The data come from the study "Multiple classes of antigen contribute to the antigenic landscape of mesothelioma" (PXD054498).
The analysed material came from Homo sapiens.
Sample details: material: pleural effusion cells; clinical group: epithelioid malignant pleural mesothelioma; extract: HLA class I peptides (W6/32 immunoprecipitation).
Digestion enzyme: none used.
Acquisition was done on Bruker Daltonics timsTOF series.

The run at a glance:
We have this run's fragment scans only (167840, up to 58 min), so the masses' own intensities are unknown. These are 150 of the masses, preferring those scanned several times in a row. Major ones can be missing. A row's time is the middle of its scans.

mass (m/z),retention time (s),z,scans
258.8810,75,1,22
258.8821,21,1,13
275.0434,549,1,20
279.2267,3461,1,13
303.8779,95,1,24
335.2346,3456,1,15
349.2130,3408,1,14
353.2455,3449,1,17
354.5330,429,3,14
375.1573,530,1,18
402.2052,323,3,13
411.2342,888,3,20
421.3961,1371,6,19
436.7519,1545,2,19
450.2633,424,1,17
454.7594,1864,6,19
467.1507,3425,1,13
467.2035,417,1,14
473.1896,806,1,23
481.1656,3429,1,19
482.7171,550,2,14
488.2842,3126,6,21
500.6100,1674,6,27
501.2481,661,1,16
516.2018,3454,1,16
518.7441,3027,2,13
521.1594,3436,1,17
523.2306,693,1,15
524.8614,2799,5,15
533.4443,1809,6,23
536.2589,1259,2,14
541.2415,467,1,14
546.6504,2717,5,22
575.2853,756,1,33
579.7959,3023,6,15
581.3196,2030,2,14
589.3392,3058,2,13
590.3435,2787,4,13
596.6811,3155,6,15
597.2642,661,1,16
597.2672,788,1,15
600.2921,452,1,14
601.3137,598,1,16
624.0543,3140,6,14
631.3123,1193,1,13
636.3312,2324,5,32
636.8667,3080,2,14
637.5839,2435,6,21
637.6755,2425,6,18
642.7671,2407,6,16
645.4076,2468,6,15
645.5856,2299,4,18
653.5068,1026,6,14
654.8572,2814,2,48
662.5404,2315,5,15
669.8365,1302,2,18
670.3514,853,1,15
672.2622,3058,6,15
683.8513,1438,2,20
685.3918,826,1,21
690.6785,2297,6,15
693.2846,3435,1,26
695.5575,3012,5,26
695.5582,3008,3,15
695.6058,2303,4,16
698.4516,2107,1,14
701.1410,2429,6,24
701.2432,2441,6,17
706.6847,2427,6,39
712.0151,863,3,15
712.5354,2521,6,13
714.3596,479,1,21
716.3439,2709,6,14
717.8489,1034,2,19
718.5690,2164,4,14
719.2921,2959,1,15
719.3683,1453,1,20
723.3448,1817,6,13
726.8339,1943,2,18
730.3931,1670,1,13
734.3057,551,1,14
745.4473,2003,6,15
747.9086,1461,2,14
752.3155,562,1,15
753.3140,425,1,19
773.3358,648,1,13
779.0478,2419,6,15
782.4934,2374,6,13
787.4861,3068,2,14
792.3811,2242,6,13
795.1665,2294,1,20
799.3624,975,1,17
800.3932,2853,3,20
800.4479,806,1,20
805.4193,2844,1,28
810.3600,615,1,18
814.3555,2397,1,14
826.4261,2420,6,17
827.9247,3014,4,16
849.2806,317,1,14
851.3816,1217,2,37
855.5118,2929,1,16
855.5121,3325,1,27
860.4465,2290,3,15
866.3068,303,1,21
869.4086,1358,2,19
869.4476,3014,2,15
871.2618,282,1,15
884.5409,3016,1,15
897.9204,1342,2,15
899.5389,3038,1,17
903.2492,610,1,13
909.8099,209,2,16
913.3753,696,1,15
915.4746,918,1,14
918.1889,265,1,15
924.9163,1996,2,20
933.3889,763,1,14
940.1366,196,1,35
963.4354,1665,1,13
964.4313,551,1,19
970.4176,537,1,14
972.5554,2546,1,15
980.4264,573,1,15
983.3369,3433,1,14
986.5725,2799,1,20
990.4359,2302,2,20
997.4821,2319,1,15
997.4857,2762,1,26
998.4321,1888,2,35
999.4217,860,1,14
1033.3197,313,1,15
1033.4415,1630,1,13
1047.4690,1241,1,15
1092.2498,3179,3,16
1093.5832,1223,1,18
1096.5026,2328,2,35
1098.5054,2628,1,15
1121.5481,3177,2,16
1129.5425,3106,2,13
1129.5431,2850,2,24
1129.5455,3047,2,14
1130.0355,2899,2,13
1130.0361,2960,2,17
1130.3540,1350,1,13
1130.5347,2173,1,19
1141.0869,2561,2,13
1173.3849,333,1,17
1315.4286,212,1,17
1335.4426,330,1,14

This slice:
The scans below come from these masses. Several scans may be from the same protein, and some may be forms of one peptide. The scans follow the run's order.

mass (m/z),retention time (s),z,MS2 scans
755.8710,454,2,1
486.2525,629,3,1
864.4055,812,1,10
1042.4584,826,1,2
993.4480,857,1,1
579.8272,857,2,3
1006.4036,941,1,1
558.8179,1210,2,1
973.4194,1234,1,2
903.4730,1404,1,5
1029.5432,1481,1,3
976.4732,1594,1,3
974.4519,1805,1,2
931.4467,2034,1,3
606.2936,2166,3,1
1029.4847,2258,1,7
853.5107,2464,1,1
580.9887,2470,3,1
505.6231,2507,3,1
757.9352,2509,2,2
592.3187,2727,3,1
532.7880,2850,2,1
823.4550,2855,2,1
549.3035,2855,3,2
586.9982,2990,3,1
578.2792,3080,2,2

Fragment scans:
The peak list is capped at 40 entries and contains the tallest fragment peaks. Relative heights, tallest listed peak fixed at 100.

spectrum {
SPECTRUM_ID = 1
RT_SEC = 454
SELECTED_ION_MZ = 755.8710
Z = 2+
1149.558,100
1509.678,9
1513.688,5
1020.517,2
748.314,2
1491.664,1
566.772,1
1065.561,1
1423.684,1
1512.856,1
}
Best match: VDFELEELSSVPF
Match confidence: 40%
Lower-ranked matches: STQEKLSSREKSM (15%)
More than one sequence is compatible with the scan.
From: EEIG family member 2 (EEIG2, Q5T8I3), if the peptide is right
Assignments (top candidate):
| m/z | ion |
|---|---|
| 1020.517 | y9 |
| 1149.558 | b10 |

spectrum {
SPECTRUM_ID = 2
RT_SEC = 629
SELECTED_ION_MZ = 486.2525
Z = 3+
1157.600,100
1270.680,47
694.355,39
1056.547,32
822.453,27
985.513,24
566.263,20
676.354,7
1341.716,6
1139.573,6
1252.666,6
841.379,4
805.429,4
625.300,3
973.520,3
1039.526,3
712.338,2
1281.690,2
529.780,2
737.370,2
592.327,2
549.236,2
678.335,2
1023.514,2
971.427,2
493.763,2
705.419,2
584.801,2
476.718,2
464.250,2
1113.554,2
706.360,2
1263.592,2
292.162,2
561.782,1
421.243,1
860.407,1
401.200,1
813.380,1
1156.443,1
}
Best match: DAITAYKKYNNR
Match confidence: 99%
Lower-ranked matches: nothing close
From: Polymerase delta-interacting protein 3 (POLDIP3, Q9BY77)
Assignments:
| m/z | ion |
|---|---|
| 566.263 | y4 |
| 694.355 | y5 |
| 822.453 | y6 |
| 985.513 | y7 |
| 1056.547 | y8 |
| 1157.600 | y9 |
| 1270.680 | y10 |
| 1341.716 | y11 |
| 401.200 | b4 |
| 584.801 | b10++ |
| 549.236 | y4-NH3 |
| 805.429 | y6-NH3 |
| 1039.526 | y8-NH3 |
| 1252.666 | y10-H2O |
| 292.162 | internal YK |
| 464.250 | internal TAYK |

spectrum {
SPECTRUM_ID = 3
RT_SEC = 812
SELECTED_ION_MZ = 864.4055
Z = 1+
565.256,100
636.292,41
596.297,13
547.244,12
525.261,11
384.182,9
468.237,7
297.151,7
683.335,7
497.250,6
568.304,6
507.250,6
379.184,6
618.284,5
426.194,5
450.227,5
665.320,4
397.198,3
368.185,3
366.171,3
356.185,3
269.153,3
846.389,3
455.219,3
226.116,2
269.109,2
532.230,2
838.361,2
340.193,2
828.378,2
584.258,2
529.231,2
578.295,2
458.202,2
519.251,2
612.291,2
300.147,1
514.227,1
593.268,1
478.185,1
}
Best match: EVAPAGASY
Match confidence: 99%
Lower-ranked matches: nothing close
From: Ribosome biogenesis protein NOP53 (NOP53, Q9NZM5)
Assignments:
| m/z | ion |
|---|---|
| 269.109 | y2 |
| 565.256 | y6 |
| 636.292 | y7 |
| 300.147 | b3 |
| 397.198 | b4 |
| 468.237 | b5 |
| 525.261 | b6 |
| 596.297 | b7 |
| 683.335 | b8 |
| 547.244 | y6-H2O |
| 618.284 | y7-H2O |
| 379.184 | b4-H2O |
| 450.227 | b5-H2O |
| 507.250 | b6-H2O |
| 578.295 | b7-H2O |
| 665.320 | b8-H2O |
| 568.304 | a7 |
| 846.389 | p-H2O |
| 226.116 | internal PAG |
| 297.151 | internal APAG |
| 384.182 | internal PAGAS |

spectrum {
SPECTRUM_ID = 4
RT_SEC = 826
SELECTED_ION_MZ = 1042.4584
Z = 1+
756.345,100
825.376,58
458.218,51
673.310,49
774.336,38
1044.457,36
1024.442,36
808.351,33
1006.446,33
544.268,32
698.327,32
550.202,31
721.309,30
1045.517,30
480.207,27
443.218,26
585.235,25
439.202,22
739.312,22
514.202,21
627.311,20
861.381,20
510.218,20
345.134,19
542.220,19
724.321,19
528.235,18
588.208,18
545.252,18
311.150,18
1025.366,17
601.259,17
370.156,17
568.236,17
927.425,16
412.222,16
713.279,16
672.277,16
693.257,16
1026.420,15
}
Best match: ETNLSQTSY
Match confidence: 99%
Lower-ranked matches: nothing close
From: S-adenosylmethionine decarboxylase proenzyme (AMD1, P17707)
Assignments:
| m/z | ion |
|---|---|
| 370.156 | y3 |
| 585.235 | y5 |
| 698.327 | y6 |
| 345.134 | b3 |
| 458.218 | b4 |
| 545.252 | b5 |
| 673.310 | b6 |
| 774.336 | b7 |
| 861.381 | b8 |
| 480.207 | y4-H2O |
| 528.235 | b5-NH3 |
| 756.345 | b7-H2O |
| 1024.442 | p-H2O |
| 443.218 | internal NLSQ |

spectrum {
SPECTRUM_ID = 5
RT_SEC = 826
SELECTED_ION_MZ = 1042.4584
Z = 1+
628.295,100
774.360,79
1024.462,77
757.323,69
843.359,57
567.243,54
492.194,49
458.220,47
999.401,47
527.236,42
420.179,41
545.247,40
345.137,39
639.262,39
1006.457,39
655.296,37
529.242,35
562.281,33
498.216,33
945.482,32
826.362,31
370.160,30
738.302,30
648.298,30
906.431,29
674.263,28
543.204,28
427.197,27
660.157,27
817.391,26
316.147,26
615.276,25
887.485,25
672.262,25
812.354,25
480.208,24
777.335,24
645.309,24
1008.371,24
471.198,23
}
The same precursor as scan 4 and at about the same time. Recurring here: that scan's b3, b4, b5 and y3.
Best match: ETNLSQTSY
Match confidence: 99%
Lower-ranked matches: nothing close
From: S-adenosylmethionine decarboxylase proenzyme (AMD1, P17707)
Assignments:
| m/z | ion |
|---|---|
| 370.160 | y3 |
| 498.216 | y4 |
| 812.354 | y7 |
| 345.137 | b3 |
| 458.220 | b4 |
| 545.247 | b5 |
| 774.360 | b7 |
| 480.208 | y4-H2O |
| 567.243 | y5-H2O |
| 527.236 | b5-H2O |
| 655.296 | b6-H2O |
| 757.323 | b7-NH3 |
| 843.359 | b8-H2O |
| 1024.462 | p-H2O |

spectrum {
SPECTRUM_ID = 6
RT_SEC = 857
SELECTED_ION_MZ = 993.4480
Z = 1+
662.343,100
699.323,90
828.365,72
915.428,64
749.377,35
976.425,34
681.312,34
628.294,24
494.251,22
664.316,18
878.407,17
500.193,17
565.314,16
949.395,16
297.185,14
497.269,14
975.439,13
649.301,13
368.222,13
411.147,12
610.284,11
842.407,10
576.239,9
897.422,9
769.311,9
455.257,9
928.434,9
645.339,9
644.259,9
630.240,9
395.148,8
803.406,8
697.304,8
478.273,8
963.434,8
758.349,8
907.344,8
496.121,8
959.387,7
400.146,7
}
Best match: DESPAKAEF
Match confidence: 99%
Lower-ranked matches: nothing close
From: Protein transport protein Sec24B (SEC24B, O95487)
Assignments:
| m/z | ion |
|---|---|
| 494.251 | y4 |
| 662.343 | y6 |
| 749.377 | y7 |
| 878.407 | y8 |
| 500.193 | b5 |
| 628.294 | b6 |
| 699.323 | b7 |
| 828.365 | b8 |
| 411.147 | b4-H2O |
| 610.284 | b6-H2O |
| 681.312 | b7-H2O |
| 975.439 | p-H2O |
| 976.425 | p-NH3 |
| 297.185 | internal PAK |
| 368.222 | internal PAKA |
| 497.269 | internal PAKAE |

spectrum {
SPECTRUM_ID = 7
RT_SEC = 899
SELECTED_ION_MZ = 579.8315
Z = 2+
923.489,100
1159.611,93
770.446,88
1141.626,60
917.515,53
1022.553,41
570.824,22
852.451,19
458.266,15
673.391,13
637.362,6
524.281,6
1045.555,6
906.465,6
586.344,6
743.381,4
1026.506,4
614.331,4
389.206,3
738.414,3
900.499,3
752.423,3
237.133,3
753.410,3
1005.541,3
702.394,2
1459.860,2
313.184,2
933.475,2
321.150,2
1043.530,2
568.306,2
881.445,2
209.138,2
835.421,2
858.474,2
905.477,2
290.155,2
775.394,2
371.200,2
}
Best match: QIFPSKPVSR
Match confidence: 98%
Lower-ranked matches: nothing close
From: Protein cereblon (CRBN, Q96SW2)
Assignments:
| m/z | ion |
|---|---|
| 458.266 | y4 |
| 586.344 | y5 |
| 673.391 | y6 |
| 770.446 | y7 |
| 917.515 | y8 |
| 389.206 | b3 |
| 752.423 | y7-H2O |
| 753.410 | y7-NH3 |
| 900.499 | y8-NH3 |
| 371.200 | b3-H2O |
| 570.824 | p-H2O++ |
| 313.184 | internal PSK |
Likely co-fragmented peptide: HVANTLSVYR, charge 2, m/z 580.31; its peaks: b2 237.133, y4 524.281, y5 637.362, y6 738.414, y7 852.451, y8 923.489, y9 1022.553

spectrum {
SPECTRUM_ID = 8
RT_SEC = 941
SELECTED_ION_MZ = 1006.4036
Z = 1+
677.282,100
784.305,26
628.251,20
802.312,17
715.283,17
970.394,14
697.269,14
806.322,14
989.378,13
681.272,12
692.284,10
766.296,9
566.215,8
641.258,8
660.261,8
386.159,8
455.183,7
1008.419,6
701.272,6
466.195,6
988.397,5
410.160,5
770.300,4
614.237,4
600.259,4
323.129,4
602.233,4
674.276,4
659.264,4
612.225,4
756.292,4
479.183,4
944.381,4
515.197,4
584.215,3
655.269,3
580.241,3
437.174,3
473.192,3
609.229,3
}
Best match: AEEPNSSSW
Match confidence: 99%
Lower-ranked matches: nothing close
From: BAI1-associated protein 3 (BAIAP3, O94812)
Assignments:
| m/z | ion |
|---|---|
| 677.282 | y6 |
| 806.322 | y7 |
| 628.251 | b6 |
| 715.283 | b7 |
| 802.312 | b8 |
| 659.264 | y6-H2O |
| 660.261 | y6-NH3 |
| 697.269 | b7-H2O |
| 784.305 | b8-H2O |
| 600.259 | a6 |
| 988.397 | p-H2O |
| 989.378 | p-NH3 |
| 386.159 | internal PNSS |
| 473.192 | internal PNSSS |

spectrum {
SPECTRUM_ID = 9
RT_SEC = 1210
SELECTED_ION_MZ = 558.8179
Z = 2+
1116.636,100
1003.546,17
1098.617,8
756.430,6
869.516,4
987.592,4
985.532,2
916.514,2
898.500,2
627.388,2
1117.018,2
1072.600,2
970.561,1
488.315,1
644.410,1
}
Best match: ETIERLRSL
Match confidence: 99%
Lower-ranked matches: nothing close
From: TBC1 domain family member 10A (TBC1D10A, Q9BXI6)
Assignments:
| m/z | ion |
|---|---|
| 488.315 | y4 |
| 644.410 | y5 |
| 987.592 | y8 |
| 898.500 | b7 |
| 985.532 | b8 |
| 627.388 | y5-NH3 |
| 756.430 | y6-NH3 |
| 869.516 | y7-NH3 |
| 970.561 | y8-NH3 |
| 1116.636 | p |

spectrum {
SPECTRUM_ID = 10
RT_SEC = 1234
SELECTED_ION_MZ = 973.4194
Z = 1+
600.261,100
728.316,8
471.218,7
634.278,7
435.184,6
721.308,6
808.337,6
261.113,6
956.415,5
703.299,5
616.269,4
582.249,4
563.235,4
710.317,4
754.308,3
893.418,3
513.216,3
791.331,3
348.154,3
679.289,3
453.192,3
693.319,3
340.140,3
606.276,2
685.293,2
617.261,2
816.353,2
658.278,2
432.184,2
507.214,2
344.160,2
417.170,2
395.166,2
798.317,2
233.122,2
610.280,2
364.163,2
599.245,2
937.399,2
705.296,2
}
Best match: SASQPYSSF
Match confidence: 99%
Lower-ranked matches: nothing close
From: Protein transport protein Sec24B (SEC24B, O95487)
Assignments:
| m/z | ion |
|---|---|
| 600.261 | y5 |
| 728.316 | y6 |
| 471.218 | b5 |
| 634.278 | b6 |
| 721.308 | b7 |
| 808.337 | b8 |
| 582.249 | y5-H2O |
| 710.317 | y6-H2O |
| 798.317 | y7-NH3 |
| 616.269 | b6-H2O |
| 703.299 | b7-H2O |
| 606.276 | a6 |
| 693.319 | a7 |
| 348.154 | internal PYS |
| 435.184 | internal PYSS |

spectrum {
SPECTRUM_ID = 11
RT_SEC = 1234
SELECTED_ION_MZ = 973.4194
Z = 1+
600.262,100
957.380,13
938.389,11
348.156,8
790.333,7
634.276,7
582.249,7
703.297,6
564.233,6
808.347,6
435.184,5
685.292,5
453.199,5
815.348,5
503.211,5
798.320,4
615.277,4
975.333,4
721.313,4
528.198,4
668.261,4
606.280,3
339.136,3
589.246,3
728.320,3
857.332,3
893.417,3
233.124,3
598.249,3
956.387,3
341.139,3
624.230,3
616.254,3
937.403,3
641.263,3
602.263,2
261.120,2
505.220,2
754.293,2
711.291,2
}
The same precursor as scan 10 and at about the same time. Shared peaks include scan 10's b6, b7, b8, y5 and y6.
Best match: SASQPYSSF
Match confidence: 99%
Lower-ranked matches: nothing close
From: Protein transport protein Sec24B (SEC24B, O95487)
Assignments:
| m/z | ion |
|---|---|
| 503.211 | y4 |
| 600.262 | y5 |
| 728.320 | y6 |
| 815.348 | y7 |
| 634.276 | b6 |
| 721.313 | b7 |
| 808.347 | b8 |
| 582.249 | y5-H2O |
| 711.291 | y6-NH3 |
| 798.320 | y7-NH3 |
| 453.199 | b5-H2O |
| 616.254 | b6-H2O |
| 703.297 | b7-H2O |
| 790.333 | b8-H2O |
| 606.280 | a6 |
| 956.387 | p-NH3 |
| 233.124 | internal PY-CO |
| 261.120 | internal PY |
| 348.156 | internal PYS |
| 435.184 | internal PYSS |

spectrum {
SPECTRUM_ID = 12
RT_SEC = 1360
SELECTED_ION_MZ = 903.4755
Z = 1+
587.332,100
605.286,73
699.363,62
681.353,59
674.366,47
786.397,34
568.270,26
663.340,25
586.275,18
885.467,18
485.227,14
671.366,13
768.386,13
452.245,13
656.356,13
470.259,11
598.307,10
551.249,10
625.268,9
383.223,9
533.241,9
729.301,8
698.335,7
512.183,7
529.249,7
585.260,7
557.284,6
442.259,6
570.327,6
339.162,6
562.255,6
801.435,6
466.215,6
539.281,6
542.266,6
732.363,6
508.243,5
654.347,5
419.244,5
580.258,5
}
Best match: TQSPATLSV
Match confidence: 99%
Lower-ranked matches: nothing close
From: Immunoglobulin kappa variable 3D-15 (IGKV3D-15, A0A087WSY6) (or a close relative)
Assignments:
| m/z | ion |
|---|---|
| 419.244 | y4 |
| 587.332 | y6 |
| 674.366 | y7 |
| 485.227 | b5 |
| 586.275 | b6 |
| 699.363 | b7 |
| 786.397 | b8 |
| 656.356 | y7-H2O |
| 568.270 | b6-H2O |
| 681.353 | b7-H2O |
| 768.386 | b8-H2O |
| 671.366 | a7 |
| 885.467 | p-H2O |
| 383.223 | internal PATL |
| 470.259 | internal PATLS |

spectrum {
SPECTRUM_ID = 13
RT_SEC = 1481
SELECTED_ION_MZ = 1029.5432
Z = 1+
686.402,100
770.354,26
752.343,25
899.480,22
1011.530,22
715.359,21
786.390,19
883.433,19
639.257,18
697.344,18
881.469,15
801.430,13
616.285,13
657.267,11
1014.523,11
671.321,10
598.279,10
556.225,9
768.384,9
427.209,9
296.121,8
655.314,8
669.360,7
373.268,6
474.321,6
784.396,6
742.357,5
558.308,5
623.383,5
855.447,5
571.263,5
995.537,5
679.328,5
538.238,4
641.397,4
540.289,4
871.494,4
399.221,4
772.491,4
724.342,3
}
Best match: EVDPDTILK
Match confidence: 99%
Lower-ranked matches: nothing close
From: Polymerase delta-interacting protein 3 (POLDIP3, Q9BY77)
Assignments:
| m/z | ion |
|---|---|
| 474.321 | y4 |
| 686.402 | y6 |
| 801.430 | y7 |
| 556.225 | b5 |
| 657.267 | b6 |
| 770.354 | b7 |
| 883.433 | b8 |
| 669.360 | y6-NH3 |
| 784.396 | y7-NH3 |
| 639.257 | b6-H2O |
| 752.343 | b7-H2O |
| 742.357 | a7 |
| 855.447 | a8 |
| 1011.530 | p-H2O |
| 427.209 | internal PDTI |

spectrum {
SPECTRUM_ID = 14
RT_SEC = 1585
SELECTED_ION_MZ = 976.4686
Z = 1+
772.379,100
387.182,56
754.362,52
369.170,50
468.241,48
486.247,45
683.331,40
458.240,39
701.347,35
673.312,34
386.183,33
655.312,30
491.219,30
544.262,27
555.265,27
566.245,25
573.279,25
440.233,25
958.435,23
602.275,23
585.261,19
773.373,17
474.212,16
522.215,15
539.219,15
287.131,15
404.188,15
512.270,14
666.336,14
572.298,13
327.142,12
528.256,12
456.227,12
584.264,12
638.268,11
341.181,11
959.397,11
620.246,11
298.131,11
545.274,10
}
Best match: EVSAVSQAW
Match confidence: 99%
Lower-ranked matches: nothing close
From: Cyclin-D-binding Myb-like transcription factor 1 (DMTF1, Q9Y222)
Assignments:
| m/z | ion |
|---|---|
| 404.188 | y3 |
| 491.219 | y4 |
| 387.182 | b4 |
| 486.247 | b5 |
| 573.279 | b6 |
| 701.347 | b7 |
| 772.379 | b8 |
| 386.183 | y3-H2O |
| 369.170 | b4-H2O |
| 468.241 | b5-H2O |
| 555.265 | b6-H2O |
| 683.331 | b7-H2O |
| 754.362 | b8-H2O |
| 958.435 | p-H2O |
| 287.131 | internal SQA |
| 773.373 | b8 M+1 |

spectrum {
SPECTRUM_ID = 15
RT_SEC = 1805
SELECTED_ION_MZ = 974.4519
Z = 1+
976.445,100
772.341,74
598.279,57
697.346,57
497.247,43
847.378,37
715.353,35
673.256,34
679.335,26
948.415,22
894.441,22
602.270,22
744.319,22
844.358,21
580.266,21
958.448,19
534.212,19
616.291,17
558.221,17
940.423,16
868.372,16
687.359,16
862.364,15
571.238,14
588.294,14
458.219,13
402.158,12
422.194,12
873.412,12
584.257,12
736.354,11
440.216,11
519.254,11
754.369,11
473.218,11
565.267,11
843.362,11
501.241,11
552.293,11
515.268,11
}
Best match: THGDFDVAL
Match confidence: 99%
Lower-ranked matches: nothing close
From: BBSome complex member BBS4 (BBS4, Q96RK4)
Assignments:
| m/z | ion |
|---|---|
| 679.335 | y6 |
| 736.354 | y7 |
| 873.412 | y8 |
| 558.221 | b5 |
| 673.256 | b6 |
| 772.341 | b7 |
| 843.362 | b8 |

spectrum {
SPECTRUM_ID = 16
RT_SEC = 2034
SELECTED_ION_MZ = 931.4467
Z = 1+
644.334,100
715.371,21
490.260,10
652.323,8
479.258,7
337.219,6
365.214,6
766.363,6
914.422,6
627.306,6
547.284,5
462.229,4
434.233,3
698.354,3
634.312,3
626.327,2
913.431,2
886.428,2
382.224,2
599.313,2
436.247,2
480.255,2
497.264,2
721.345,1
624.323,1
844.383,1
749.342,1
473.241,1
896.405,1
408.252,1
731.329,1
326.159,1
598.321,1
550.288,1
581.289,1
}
Best match: SEAPGPINF
Match confidence: 99%
Lower-ranked matches: nothing close
From: Myosin regulatory light polypeptide 9 (MYL9, P24844)
Assignments:
| m/z | ion |
|---|---|
| 490.260 | y4 |
| 547.284 | y5 |
| 644.334 | y6 |
| 715.371 | y7 |
| 652.323 | b7 |
| 766.363 | b8 |
| 627.306 | y6-NH3 |
| 634.312 | b7-H2O |
| 749.342 | b8-NH3 |
| 624.323 | a7 |
| 913.431 | p-H2O |
| 914.422 | p-NH3 |
| 365.214 | internal PGPI |
| 479.258 | internal PGPIN |
| 480.255 | internal PGPIN M+1 |

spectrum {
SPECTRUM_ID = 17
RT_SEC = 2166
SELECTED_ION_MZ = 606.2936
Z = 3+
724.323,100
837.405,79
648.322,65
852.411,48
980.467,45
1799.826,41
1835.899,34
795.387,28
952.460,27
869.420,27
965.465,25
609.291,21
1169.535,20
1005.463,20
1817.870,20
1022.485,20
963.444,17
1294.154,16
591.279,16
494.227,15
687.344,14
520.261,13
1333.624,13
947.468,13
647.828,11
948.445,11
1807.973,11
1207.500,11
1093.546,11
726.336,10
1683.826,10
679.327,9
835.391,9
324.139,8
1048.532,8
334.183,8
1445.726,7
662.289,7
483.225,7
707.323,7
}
Best match: PVHWQFGQLDQHPID
Match confidence: 98%
Lower-ranked matches: nothing close
From: SPARC (SPARC, P09486)
Assignments:
| m/z | ion |
|---|---|
| 609.291 | y5 |
| 724.323 | y6 |
| 837.405 | y7 |
| 965.465 | y8 |
| 483.225 | y8++ |
| 1022.485 | y9 |
| 1169.535 | y10 |
| 334.183 | b3 |
| 520.261 | b4 |
| 648.322 | b5 |
| 795.387 | b6 |
| 852.411 | b7 |
| 980.467 | b8 |
| 1093.546 | b9 |
| 1683.826 | b14 |
| 591.279 | y5-H2O |
| 947.468 | y8-H2O |
| 948.445 | y8-NH3 |
| 1005.463 | y9-NH3 |
| 835.391 | b7-NH3 |
| 963.444 | b8-NH3 |
| 952.460 | a8 |
| 324.139 | internal HW |
| 494.227 | internal LDQH |

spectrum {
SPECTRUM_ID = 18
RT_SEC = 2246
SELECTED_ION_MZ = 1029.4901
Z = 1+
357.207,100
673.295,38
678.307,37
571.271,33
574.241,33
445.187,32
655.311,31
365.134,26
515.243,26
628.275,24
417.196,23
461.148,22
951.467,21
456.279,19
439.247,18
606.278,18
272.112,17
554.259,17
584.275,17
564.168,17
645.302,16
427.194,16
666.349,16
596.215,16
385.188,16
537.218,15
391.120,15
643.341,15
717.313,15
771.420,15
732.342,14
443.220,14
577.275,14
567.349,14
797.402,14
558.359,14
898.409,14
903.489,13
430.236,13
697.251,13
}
Best match: EESDIVPQL
Match confidence: 90%
Lower-ranked matches: nothing close
From: Metalloprotease TIKI1 (TRABD2A, Q86V40)
Assignments:
| m/z | ion |
|---|---|
| 357.207 | y3 |
| 456.279 | y4 |
| 771.420 | y7 |
| 461.148 | b4 |
| 673.295 | b6 |
| 898.409 | b8 |
| 645.302 | a6 |
| 445.187 | internal ESDI |

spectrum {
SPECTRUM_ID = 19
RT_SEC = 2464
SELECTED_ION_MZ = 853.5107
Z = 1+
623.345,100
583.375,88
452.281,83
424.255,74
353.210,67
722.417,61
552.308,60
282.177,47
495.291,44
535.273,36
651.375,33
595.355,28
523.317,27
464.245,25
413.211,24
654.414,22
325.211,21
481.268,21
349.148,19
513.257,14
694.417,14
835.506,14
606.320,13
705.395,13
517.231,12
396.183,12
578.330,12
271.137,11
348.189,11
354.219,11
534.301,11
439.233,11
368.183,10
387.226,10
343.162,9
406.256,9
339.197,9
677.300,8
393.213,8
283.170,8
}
Best match: AQAPIAAVL
Match confidence: 99%
Lower-ranked matches: nothing close
From: TBC1 domain family member 10A (TBC1D10A, Q9BXI6)
Assignments:
| m/z | ion |
|---|---|
| 583.375 | y6 |
| 654.414 | y7 |
| 271.137 | b3 |
| 368.183 | b4 |
| 481.268 | b5 |
| 552.308 | b6 |
| 623.345 | b7 |
| 722.417 | b8 |
| 464.245 | b5-NH3 |
| 534.301 | b6-H2O |
| 535.273 | b6-NH3 |
| 606.320 | b7-NH3 |
| 705.395 | b8-NH3 |
| 595.355 | a7 |
| 694.417 | a8 |
| 835.506 | p-H2O |
| 282.177 | internal API |
| 353.210 | internal APIA |
| 452.281 | internal PIAAV |
| 354.219 | internal APIA M+1 |

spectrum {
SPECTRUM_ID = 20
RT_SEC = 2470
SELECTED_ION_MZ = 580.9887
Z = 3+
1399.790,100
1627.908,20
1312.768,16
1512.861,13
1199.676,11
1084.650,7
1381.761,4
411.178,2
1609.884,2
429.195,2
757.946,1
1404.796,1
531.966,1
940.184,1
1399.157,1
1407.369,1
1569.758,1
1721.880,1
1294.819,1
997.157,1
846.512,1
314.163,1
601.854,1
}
Best match: (ac)-ADISLDELIRKRGAAA
Match confidence: 90%
Lower-ranked matches: nothing close
From: Polymerase delta-interacting protein 3 (POLDIP3, Q9BY77)
Assignments:
| m/z | ion |
|---|---|
| 1084.650 | y10 |
| 1199.676 | y11 |
| 1312.768 | y12 |
| 1399.790 | y13 |
| 1512.861 | y14 |
| 1627.908 | y15 |
| 429.195 | b4 |
| 1609.884 | y15-H2O |

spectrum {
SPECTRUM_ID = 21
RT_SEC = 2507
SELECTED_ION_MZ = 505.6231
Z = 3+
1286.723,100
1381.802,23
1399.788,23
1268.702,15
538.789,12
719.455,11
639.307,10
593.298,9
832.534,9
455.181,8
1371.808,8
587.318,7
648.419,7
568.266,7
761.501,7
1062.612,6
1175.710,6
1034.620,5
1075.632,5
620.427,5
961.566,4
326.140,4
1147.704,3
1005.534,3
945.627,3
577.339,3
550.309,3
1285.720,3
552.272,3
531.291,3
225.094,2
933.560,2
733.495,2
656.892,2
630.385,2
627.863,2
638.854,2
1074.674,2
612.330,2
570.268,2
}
Best match: SHTELAPLRAPLIP
Match confidence: 99%
Lower-ranked matches: nothing close
From: SPARC (SPARC, P09486)
Assignments:
| m/z | ion |
|---|---|
| 225.094 | b2 |
| 326.140 | b3 |
| 455.181 | b4 |
| 568.266 | b5 |
| 639.307 | b6 |
| 1005.534 | b9 |
| 538.789 | b10++ |
| 587.318 | b11++ |
| 1286.723 | b12 |
| 1399.788 | b13 |
| 1268.702 | b12-H2O |
| 1381.802 | b13-H2O |
| 1371.808 | a13 |
| 648.419 | internal PLRAPL |

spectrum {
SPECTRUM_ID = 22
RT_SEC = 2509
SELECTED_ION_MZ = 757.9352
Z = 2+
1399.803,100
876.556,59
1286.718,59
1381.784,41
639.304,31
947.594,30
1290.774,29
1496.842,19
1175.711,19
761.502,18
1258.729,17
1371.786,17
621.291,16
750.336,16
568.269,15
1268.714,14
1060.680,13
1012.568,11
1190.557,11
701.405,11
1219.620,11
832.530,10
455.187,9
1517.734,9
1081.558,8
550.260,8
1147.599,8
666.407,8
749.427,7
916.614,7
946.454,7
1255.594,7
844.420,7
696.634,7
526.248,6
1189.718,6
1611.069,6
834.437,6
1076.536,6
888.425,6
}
Same neutral mass as scan 21, in a different charge state and at about the same time. Shared peaks include scan 21's b4, b5, b6, b12 and b13.
Best match: SHTELAPLRAPLIP
Match confidence: 99%
Lower-ranked matches: nothing close
From: SPARC (SPARC, P09486)
Assignments:
| m/z | ion |
|---|---|
| 876.556 | y8 |
| 947.594 | y9 |
| 1060.680 | y10 |
| 1189.718 | y11 |
| 1290.774 | y12 |
| 455.187 | b4 |
| 568.269 | b5 |
| 639.304 | b6 |
| 1286.718 | b12 |
| 1399.803 | b13 |
| 550.260 | b5-H2O |
| 621.291 | b6-H2O |
| 1268.714 | b12-H2O |
| 1381.784 | b13-H2O |
| 1258.729 | a12 |
| 1371.786 | a13 |
| 749.427 | p-NH3++ |

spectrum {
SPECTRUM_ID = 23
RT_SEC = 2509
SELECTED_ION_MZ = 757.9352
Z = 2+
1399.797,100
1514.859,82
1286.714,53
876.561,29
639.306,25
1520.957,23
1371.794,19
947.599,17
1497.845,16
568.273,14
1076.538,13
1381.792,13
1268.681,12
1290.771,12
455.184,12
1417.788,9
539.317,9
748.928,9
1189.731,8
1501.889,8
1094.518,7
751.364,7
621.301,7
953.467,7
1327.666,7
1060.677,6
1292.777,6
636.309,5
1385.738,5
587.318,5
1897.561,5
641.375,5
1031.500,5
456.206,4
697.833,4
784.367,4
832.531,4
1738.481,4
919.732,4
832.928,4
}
Same precursor as scan 22 and at about the same time. Recurring here: scan 22's b6, b12, b13, y8, y9, y10, y11 and y12.
Best match: SHTELAPLRAPLIP
Match confidence: 99%
Lower-ranked matches: nothing close
From: SPARC (SPARC, P09486)
Assignments:
| m/z | ion |
|---|---|
| 876.561 | y8 |
| 947.599 | y9 |
| 1060.677 | y10 |
| 1189.731 | y11 |
| 1290.771 | y12 |
| 455.184 | b4 |
| 568.273 | b5 |
| 639.306 | b6 |
| 587.318 | b11++ |
| 1286.714 | b12 |
| 1399.797 | b13 |
| 621.301 | b6-H2O |
| 1381.792 | b13-H2O |
| 1371.794 | a13 |
| 748.928 | p-H2O++ |
| 1514.859 | p |

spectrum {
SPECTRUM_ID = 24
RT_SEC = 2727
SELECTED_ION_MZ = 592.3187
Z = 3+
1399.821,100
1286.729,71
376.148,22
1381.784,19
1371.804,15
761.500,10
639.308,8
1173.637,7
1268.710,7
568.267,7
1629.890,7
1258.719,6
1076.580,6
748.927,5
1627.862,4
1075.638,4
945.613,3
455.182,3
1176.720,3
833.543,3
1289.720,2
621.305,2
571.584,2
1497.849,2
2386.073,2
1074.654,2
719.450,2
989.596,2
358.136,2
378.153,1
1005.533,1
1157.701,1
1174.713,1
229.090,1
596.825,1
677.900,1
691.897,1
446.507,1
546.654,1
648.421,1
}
Against scan 22, this peptide measures about 260.08 Da heavier. The peaks in common include that scan's b4, b5, b6, b12 and b13.
Best match: SHTELAPLRAPLIPME
Match confidence: 99%
Lower-ranked matches: nothing close
From: SPARC (SPARC, P09486)
Assignments:
| m/z | ion |
|---|---|
| 376.148 | y3 |
| 455.182 | b4 |
| 568.267 | b5 |
| 639.308 | b6 |
| 1005.533 | b9 |
| 1076.580 | b10 |
| 1173.637 | b11 |
| 1286.729 | b12 |
| 1399.821 | b13 |
| 748.927 | b14++ |
| 1627.862 | b15 |
| 358.136 | y3-H2O |
| 621.305 | b6-H2O |
| 1268.710 | b12-H2O |
| 1381.784 | b13-H2O |
| 691.897 | b13-NH3++ |
| 1258.719 | a12 |
| 1371.804 | a13 |
| 648.421 | internal PLRAPL |

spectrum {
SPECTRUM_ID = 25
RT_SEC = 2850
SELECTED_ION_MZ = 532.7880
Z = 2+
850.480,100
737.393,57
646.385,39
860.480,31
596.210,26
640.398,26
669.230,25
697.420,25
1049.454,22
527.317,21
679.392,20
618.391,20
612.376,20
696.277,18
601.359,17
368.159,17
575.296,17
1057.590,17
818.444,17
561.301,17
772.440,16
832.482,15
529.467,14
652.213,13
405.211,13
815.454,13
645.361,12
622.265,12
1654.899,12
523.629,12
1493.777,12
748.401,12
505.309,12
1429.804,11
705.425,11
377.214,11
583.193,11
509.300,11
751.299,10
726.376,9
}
Best match: DVIKALGYW
Match confidence: 99%
Lower-ranked matches: nothing close
From: E3 ubiquitin-protein ligase RNF149 (RNF149, Q8NC42)
Assignments:
| m/z | ion |
|---|---|
| 368.159 | y2 |
| 737.393 | y6 |
| 850.480 | y7 |
| 527.317 | b5 |
| 640.398 | b6 |
| 697.420 | b7 |
| 860.480 | b8 |
| 509.300 | b5-H2O |
| 832.482 | a8 |
| 405.211 | internal ALGY |

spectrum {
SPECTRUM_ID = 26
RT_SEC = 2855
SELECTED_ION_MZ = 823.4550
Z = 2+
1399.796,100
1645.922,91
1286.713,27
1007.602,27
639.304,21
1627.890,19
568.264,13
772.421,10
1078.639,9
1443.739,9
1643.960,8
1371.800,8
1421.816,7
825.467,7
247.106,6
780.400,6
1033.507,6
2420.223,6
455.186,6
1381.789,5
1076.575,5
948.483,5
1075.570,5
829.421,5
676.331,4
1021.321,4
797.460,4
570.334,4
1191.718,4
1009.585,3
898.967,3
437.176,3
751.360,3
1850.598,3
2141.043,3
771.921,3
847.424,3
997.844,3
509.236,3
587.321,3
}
Against scan 24, the neutral mass is about 129.04 Da lighter. The peaks in common include that scan's b4, b5, b6, b10, b12 and b13. Shifted by that mass: scan 24's y3 to 247.106 (y2 here).
Best match: SHTELAPLRAPLIPM
Match confidence: 99%
Lower-ranked matches: nothing close
From: SPARC (SPARC, P09486)
Assignments:
| m/z | ion |
|---|---|
| 247.106 | y2 |
| 570.334 | y5 |
| 797.460 | y7 |
| 1007.602 | y9 |
| 1078.639 | y10 |
| 1191.718 | y11 |
| 1421.816 | y13 |
| 455.186 | b4 |
| 568.264 | b5 |
| 639.304 | b6 |
| 1076.575 | b10 |
| 587.321 | b11++ |
| 1286.713 | b12 |
| 1399.796 | b13 |
| 437.176 | b4-H2O |
| 1381.789 | b13-H2O |
| 1371.800 | a13 |

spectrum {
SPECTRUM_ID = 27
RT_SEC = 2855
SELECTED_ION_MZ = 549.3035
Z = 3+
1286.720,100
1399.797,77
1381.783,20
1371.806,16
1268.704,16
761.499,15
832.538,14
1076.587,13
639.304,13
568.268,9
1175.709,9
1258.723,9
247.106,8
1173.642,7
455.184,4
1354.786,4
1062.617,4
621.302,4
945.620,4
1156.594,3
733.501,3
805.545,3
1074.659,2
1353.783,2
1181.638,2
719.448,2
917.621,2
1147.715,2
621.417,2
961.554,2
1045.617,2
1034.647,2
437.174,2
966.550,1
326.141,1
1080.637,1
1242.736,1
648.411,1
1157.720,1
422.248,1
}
Same neutral mass as scan 26, at another charge and at about the same time. Shared peaks include that scan's b4, b5, b6, b10, b12, b13 and y2.
Best match: SHTELAPLRAPLIPM
Match confidence: 99%
Lower-ranked matches: nothing close
From: SPARC (SPARC, P09486)
Assignments:
| m/z | ion |
|---|---|
| 247.106 | y2 |
| 326.141 | b3 |
| 455.184 | b4 |
| 568.268 | b5 |
| 639.304 | b6 |
| 1076.587 | b10 |
| 1173.642 | b11 |
| 1286.720 | b12 |
| 1399.797 | b13 |
| 437.174 | b4-H2O |
| 621.302 | b6-H2O |
| 1156.594 | b11-NH3 |
| 1268.704 | b12-H2O |
| 1381.783 | b13-H2O |
| 1258.723 | a12 |
| 1371.806 | a13 |
| 648.411 | internal PLRAPL |

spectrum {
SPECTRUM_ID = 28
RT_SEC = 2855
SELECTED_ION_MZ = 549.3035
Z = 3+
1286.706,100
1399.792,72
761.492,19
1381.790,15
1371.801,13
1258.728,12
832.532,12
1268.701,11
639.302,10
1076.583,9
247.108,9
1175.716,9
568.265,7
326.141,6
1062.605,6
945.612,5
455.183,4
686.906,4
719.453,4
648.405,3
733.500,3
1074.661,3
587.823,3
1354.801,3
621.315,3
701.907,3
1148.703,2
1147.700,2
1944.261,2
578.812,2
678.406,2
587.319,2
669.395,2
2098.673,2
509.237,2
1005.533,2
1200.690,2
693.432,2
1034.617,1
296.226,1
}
Same precursor as scan 27 and at about the same time. Recurring here: scan 27's b3, b4, b5, b6, b10, b12, b13 and y2.
Best match: SHTELAPLRAPLIPM
Match confidence: 99%
Lower-ranked matches: nothing close
From: SPARC (SPARC, P09486)
Assignments:
| m/z | ion |
|---|---|
| 247.108 | y2 |
| 326.141 | b3 |
| 455.183 | b4 |
| 568.265 | b5 |
| 639.302 | b6 |
| 1005.533 | b9 |
| 1076.583 | b10 |
| 587.319 | b11++ |
| 1286.706 | b12 |
| 1399.792 | b13 |
| 1268.701 | b12-H2O |
| 1381.790 | b13-H2O |
| 1258.728 | a12 |
| 1371.801 | a13 |
| 648.405 | internal PLRAPL |

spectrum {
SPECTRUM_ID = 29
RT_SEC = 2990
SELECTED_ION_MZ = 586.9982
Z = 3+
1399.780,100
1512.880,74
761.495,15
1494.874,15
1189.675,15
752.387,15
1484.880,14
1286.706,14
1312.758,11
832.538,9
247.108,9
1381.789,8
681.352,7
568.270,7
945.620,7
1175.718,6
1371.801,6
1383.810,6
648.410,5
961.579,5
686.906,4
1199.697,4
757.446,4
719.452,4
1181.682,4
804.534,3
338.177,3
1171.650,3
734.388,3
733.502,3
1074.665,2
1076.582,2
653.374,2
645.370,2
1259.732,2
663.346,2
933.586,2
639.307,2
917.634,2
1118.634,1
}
Against scan 26, this peptide measures about 113.08 Da heavier. Recurring here: that scan's y2. Moved by the same mass: that scan's b4 to 568.270 (b5 here), b5 to 681.352 (b6 here), b6 to 752.387 (b7 here), b10 to 1189.675 (b11 here), b12 to 1399.780 (b13 here).
Best match: LSHTELAPLRAPLIPM
Match confidence: 99%
Lower-ranked matches: nothing close
From: SPARC (SPARC, P09486)
Assignments:
| m/z | ion |
|---|---|
| 247.108 | y2 |
| 338.177 | b3 |
| 568.270 | b5 |
| 681.352 | b6 |
| 752.387 | b7 |
| 1118.634 | b10 |
| 1189.675 | b11 |
| 1286.706 | b12 |
| 1399.780 | b13 |
| 1512.880 | b14 |
| 663.346 | b6-H2O |
| 734.388 | b7-H2O |
| 1171.650 | b11-H2O |
| 1381.789 | b13-H2O |
| 1494.874 | b14-H2O |
| 1371.801 | a13 |
| 1484.880 | a14 |
| 648.410 | internal PLRAPL |

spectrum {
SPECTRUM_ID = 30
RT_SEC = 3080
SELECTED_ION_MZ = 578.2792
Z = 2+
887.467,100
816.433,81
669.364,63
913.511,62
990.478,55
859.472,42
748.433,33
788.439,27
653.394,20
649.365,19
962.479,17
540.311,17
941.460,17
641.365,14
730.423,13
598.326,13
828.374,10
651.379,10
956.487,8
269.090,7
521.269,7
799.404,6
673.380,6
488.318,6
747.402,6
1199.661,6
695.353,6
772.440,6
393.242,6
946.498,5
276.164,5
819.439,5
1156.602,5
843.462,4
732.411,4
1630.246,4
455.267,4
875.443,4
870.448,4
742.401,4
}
Best match: DVIRNAFACF
Match confidence: 99%
Lower-ranked matches: nothing close
From: Myosin regulatory light polypeptide 9 (MYL9, P24844) (or a close relative)
Assignments:
| m/z | ion |
|---|---|
| 269.090 | y2 |
| 828.374 | y7 |
| 941.460 | y8 |
| 598.326 | b5 |
| 669.364 | b6 |
| 816.433 | b7 |
| 887.467 | b8 |
| 990.478 | b9 |
| 799.404 | b7-NH3 |
| 870.448 | b8-NH3 |
| 641.365 | a6 |
| 788.439 | a7 |
| 859.472 | a8 |
| 962.479 | a9 |
| 455.267 | internal IRNA |

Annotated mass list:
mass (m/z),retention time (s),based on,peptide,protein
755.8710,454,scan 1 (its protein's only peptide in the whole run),VDFELEELSSVPF (only a guess),"EEIG2, if the peptide is right (rests on one peptide)"
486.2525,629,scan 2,DAITAYKKYNNR,POLDIP3
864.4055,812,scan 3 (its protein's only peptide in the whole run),EVAPAGASY,NOP53 (rests on one peptide)
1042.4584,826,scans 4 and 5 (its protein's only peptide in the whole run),ETNLSQTSY,AMD1 (rests on one peptide)
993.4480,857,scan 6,DESPAKAEF,SEC24B
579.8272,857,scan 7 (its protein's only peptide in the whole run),QIFPSKPVSR,CRBN (rests on one peptide)
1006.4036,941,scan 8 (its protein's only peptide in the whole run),AEEPNSSSW,BAIAP3 (rests on one peptide)
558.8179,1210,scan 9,ETIERLRSL,TBC1D10A
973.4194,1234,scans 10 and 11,SASQPYSSF,SEC24B
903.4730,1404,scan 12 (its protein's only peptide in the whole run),TQSPATLSV,IGKV3D-15 (or a close relative) (rests on one peptide)
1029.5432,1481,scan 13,EVDPDTILK,POLDIP3
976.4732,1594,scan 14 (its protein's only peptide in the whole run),EVSAVSQAW,DMTF1 (rests on one peptide)
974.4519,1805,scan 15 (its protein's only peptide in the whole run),THGDFDVAL,BBS4 (rests on one peptide)
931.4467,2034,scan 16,SEAPGPINF,MYL9
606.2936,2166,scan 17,PVHWQFGQLDQHPID,SPARC
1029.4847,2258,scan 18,EESDIVPQL,TRABD2A
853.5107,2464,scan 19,AQAPIAAVL,TBC1D10A
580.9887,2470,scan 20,(ac)-ADISLDELIRKRGAAA,POLDIP3
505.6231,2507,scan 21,SHTELAPLRAPLIP,SPARC
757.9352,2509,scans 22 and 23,SHTELAPLRAPLIP,SPARC
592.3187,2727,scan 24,SHTELAPLRAPLIPME,SPARC
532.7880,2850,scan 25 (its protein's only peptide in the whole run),DVIKALGYW,RNF149 (rests on one peptide)
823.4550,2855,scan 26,SHTELAPLRAPLIPM,SPARC
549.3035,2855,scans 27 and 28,SHTELAPLRAPLIPM,SPARC
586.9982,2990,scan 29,LSHTELAPLRAPLIPM,SPARC
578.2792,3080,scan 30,DVIRNAFACF,MYL9 (or a close relative)

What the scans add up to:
- Scans 2, 13 and 20: 3 peptides of Polymerase delta-interacting protein 3 (POLDIP3, Q9BY77). These scans cover residues 2-17, 326-337 and 392-400 of its 421 residues.
- Scans 6, 10 and 11: 2 peptides of Protein transport protein Sec24B (SEC24B, O95487). These scans cover residues 147-155 and 1232-1240 of its 1268 residues.
- Scans 9 and 19: 2 peptides of TBC1 domain family member 10A (TBC1D10A, Q9BXI6). These scans cover residues 198-206 and 329-337 of its 508 residues.
- Scans 16 and 30: 2 peptides of Myosin regulatory light polypeptide 9 (MYL9, P24844). These scans cover residues 75-83 and 101-110 of its 172 residues. 1 of the peptides could also come from a close relative.
- Scans 17, 21, 22, 23, 24, 26, 27, 28 and 29: 5 peptides of SPARC (SPARC, P09486). These scans cover residues 230-244 and 247-263 of its 303 residues.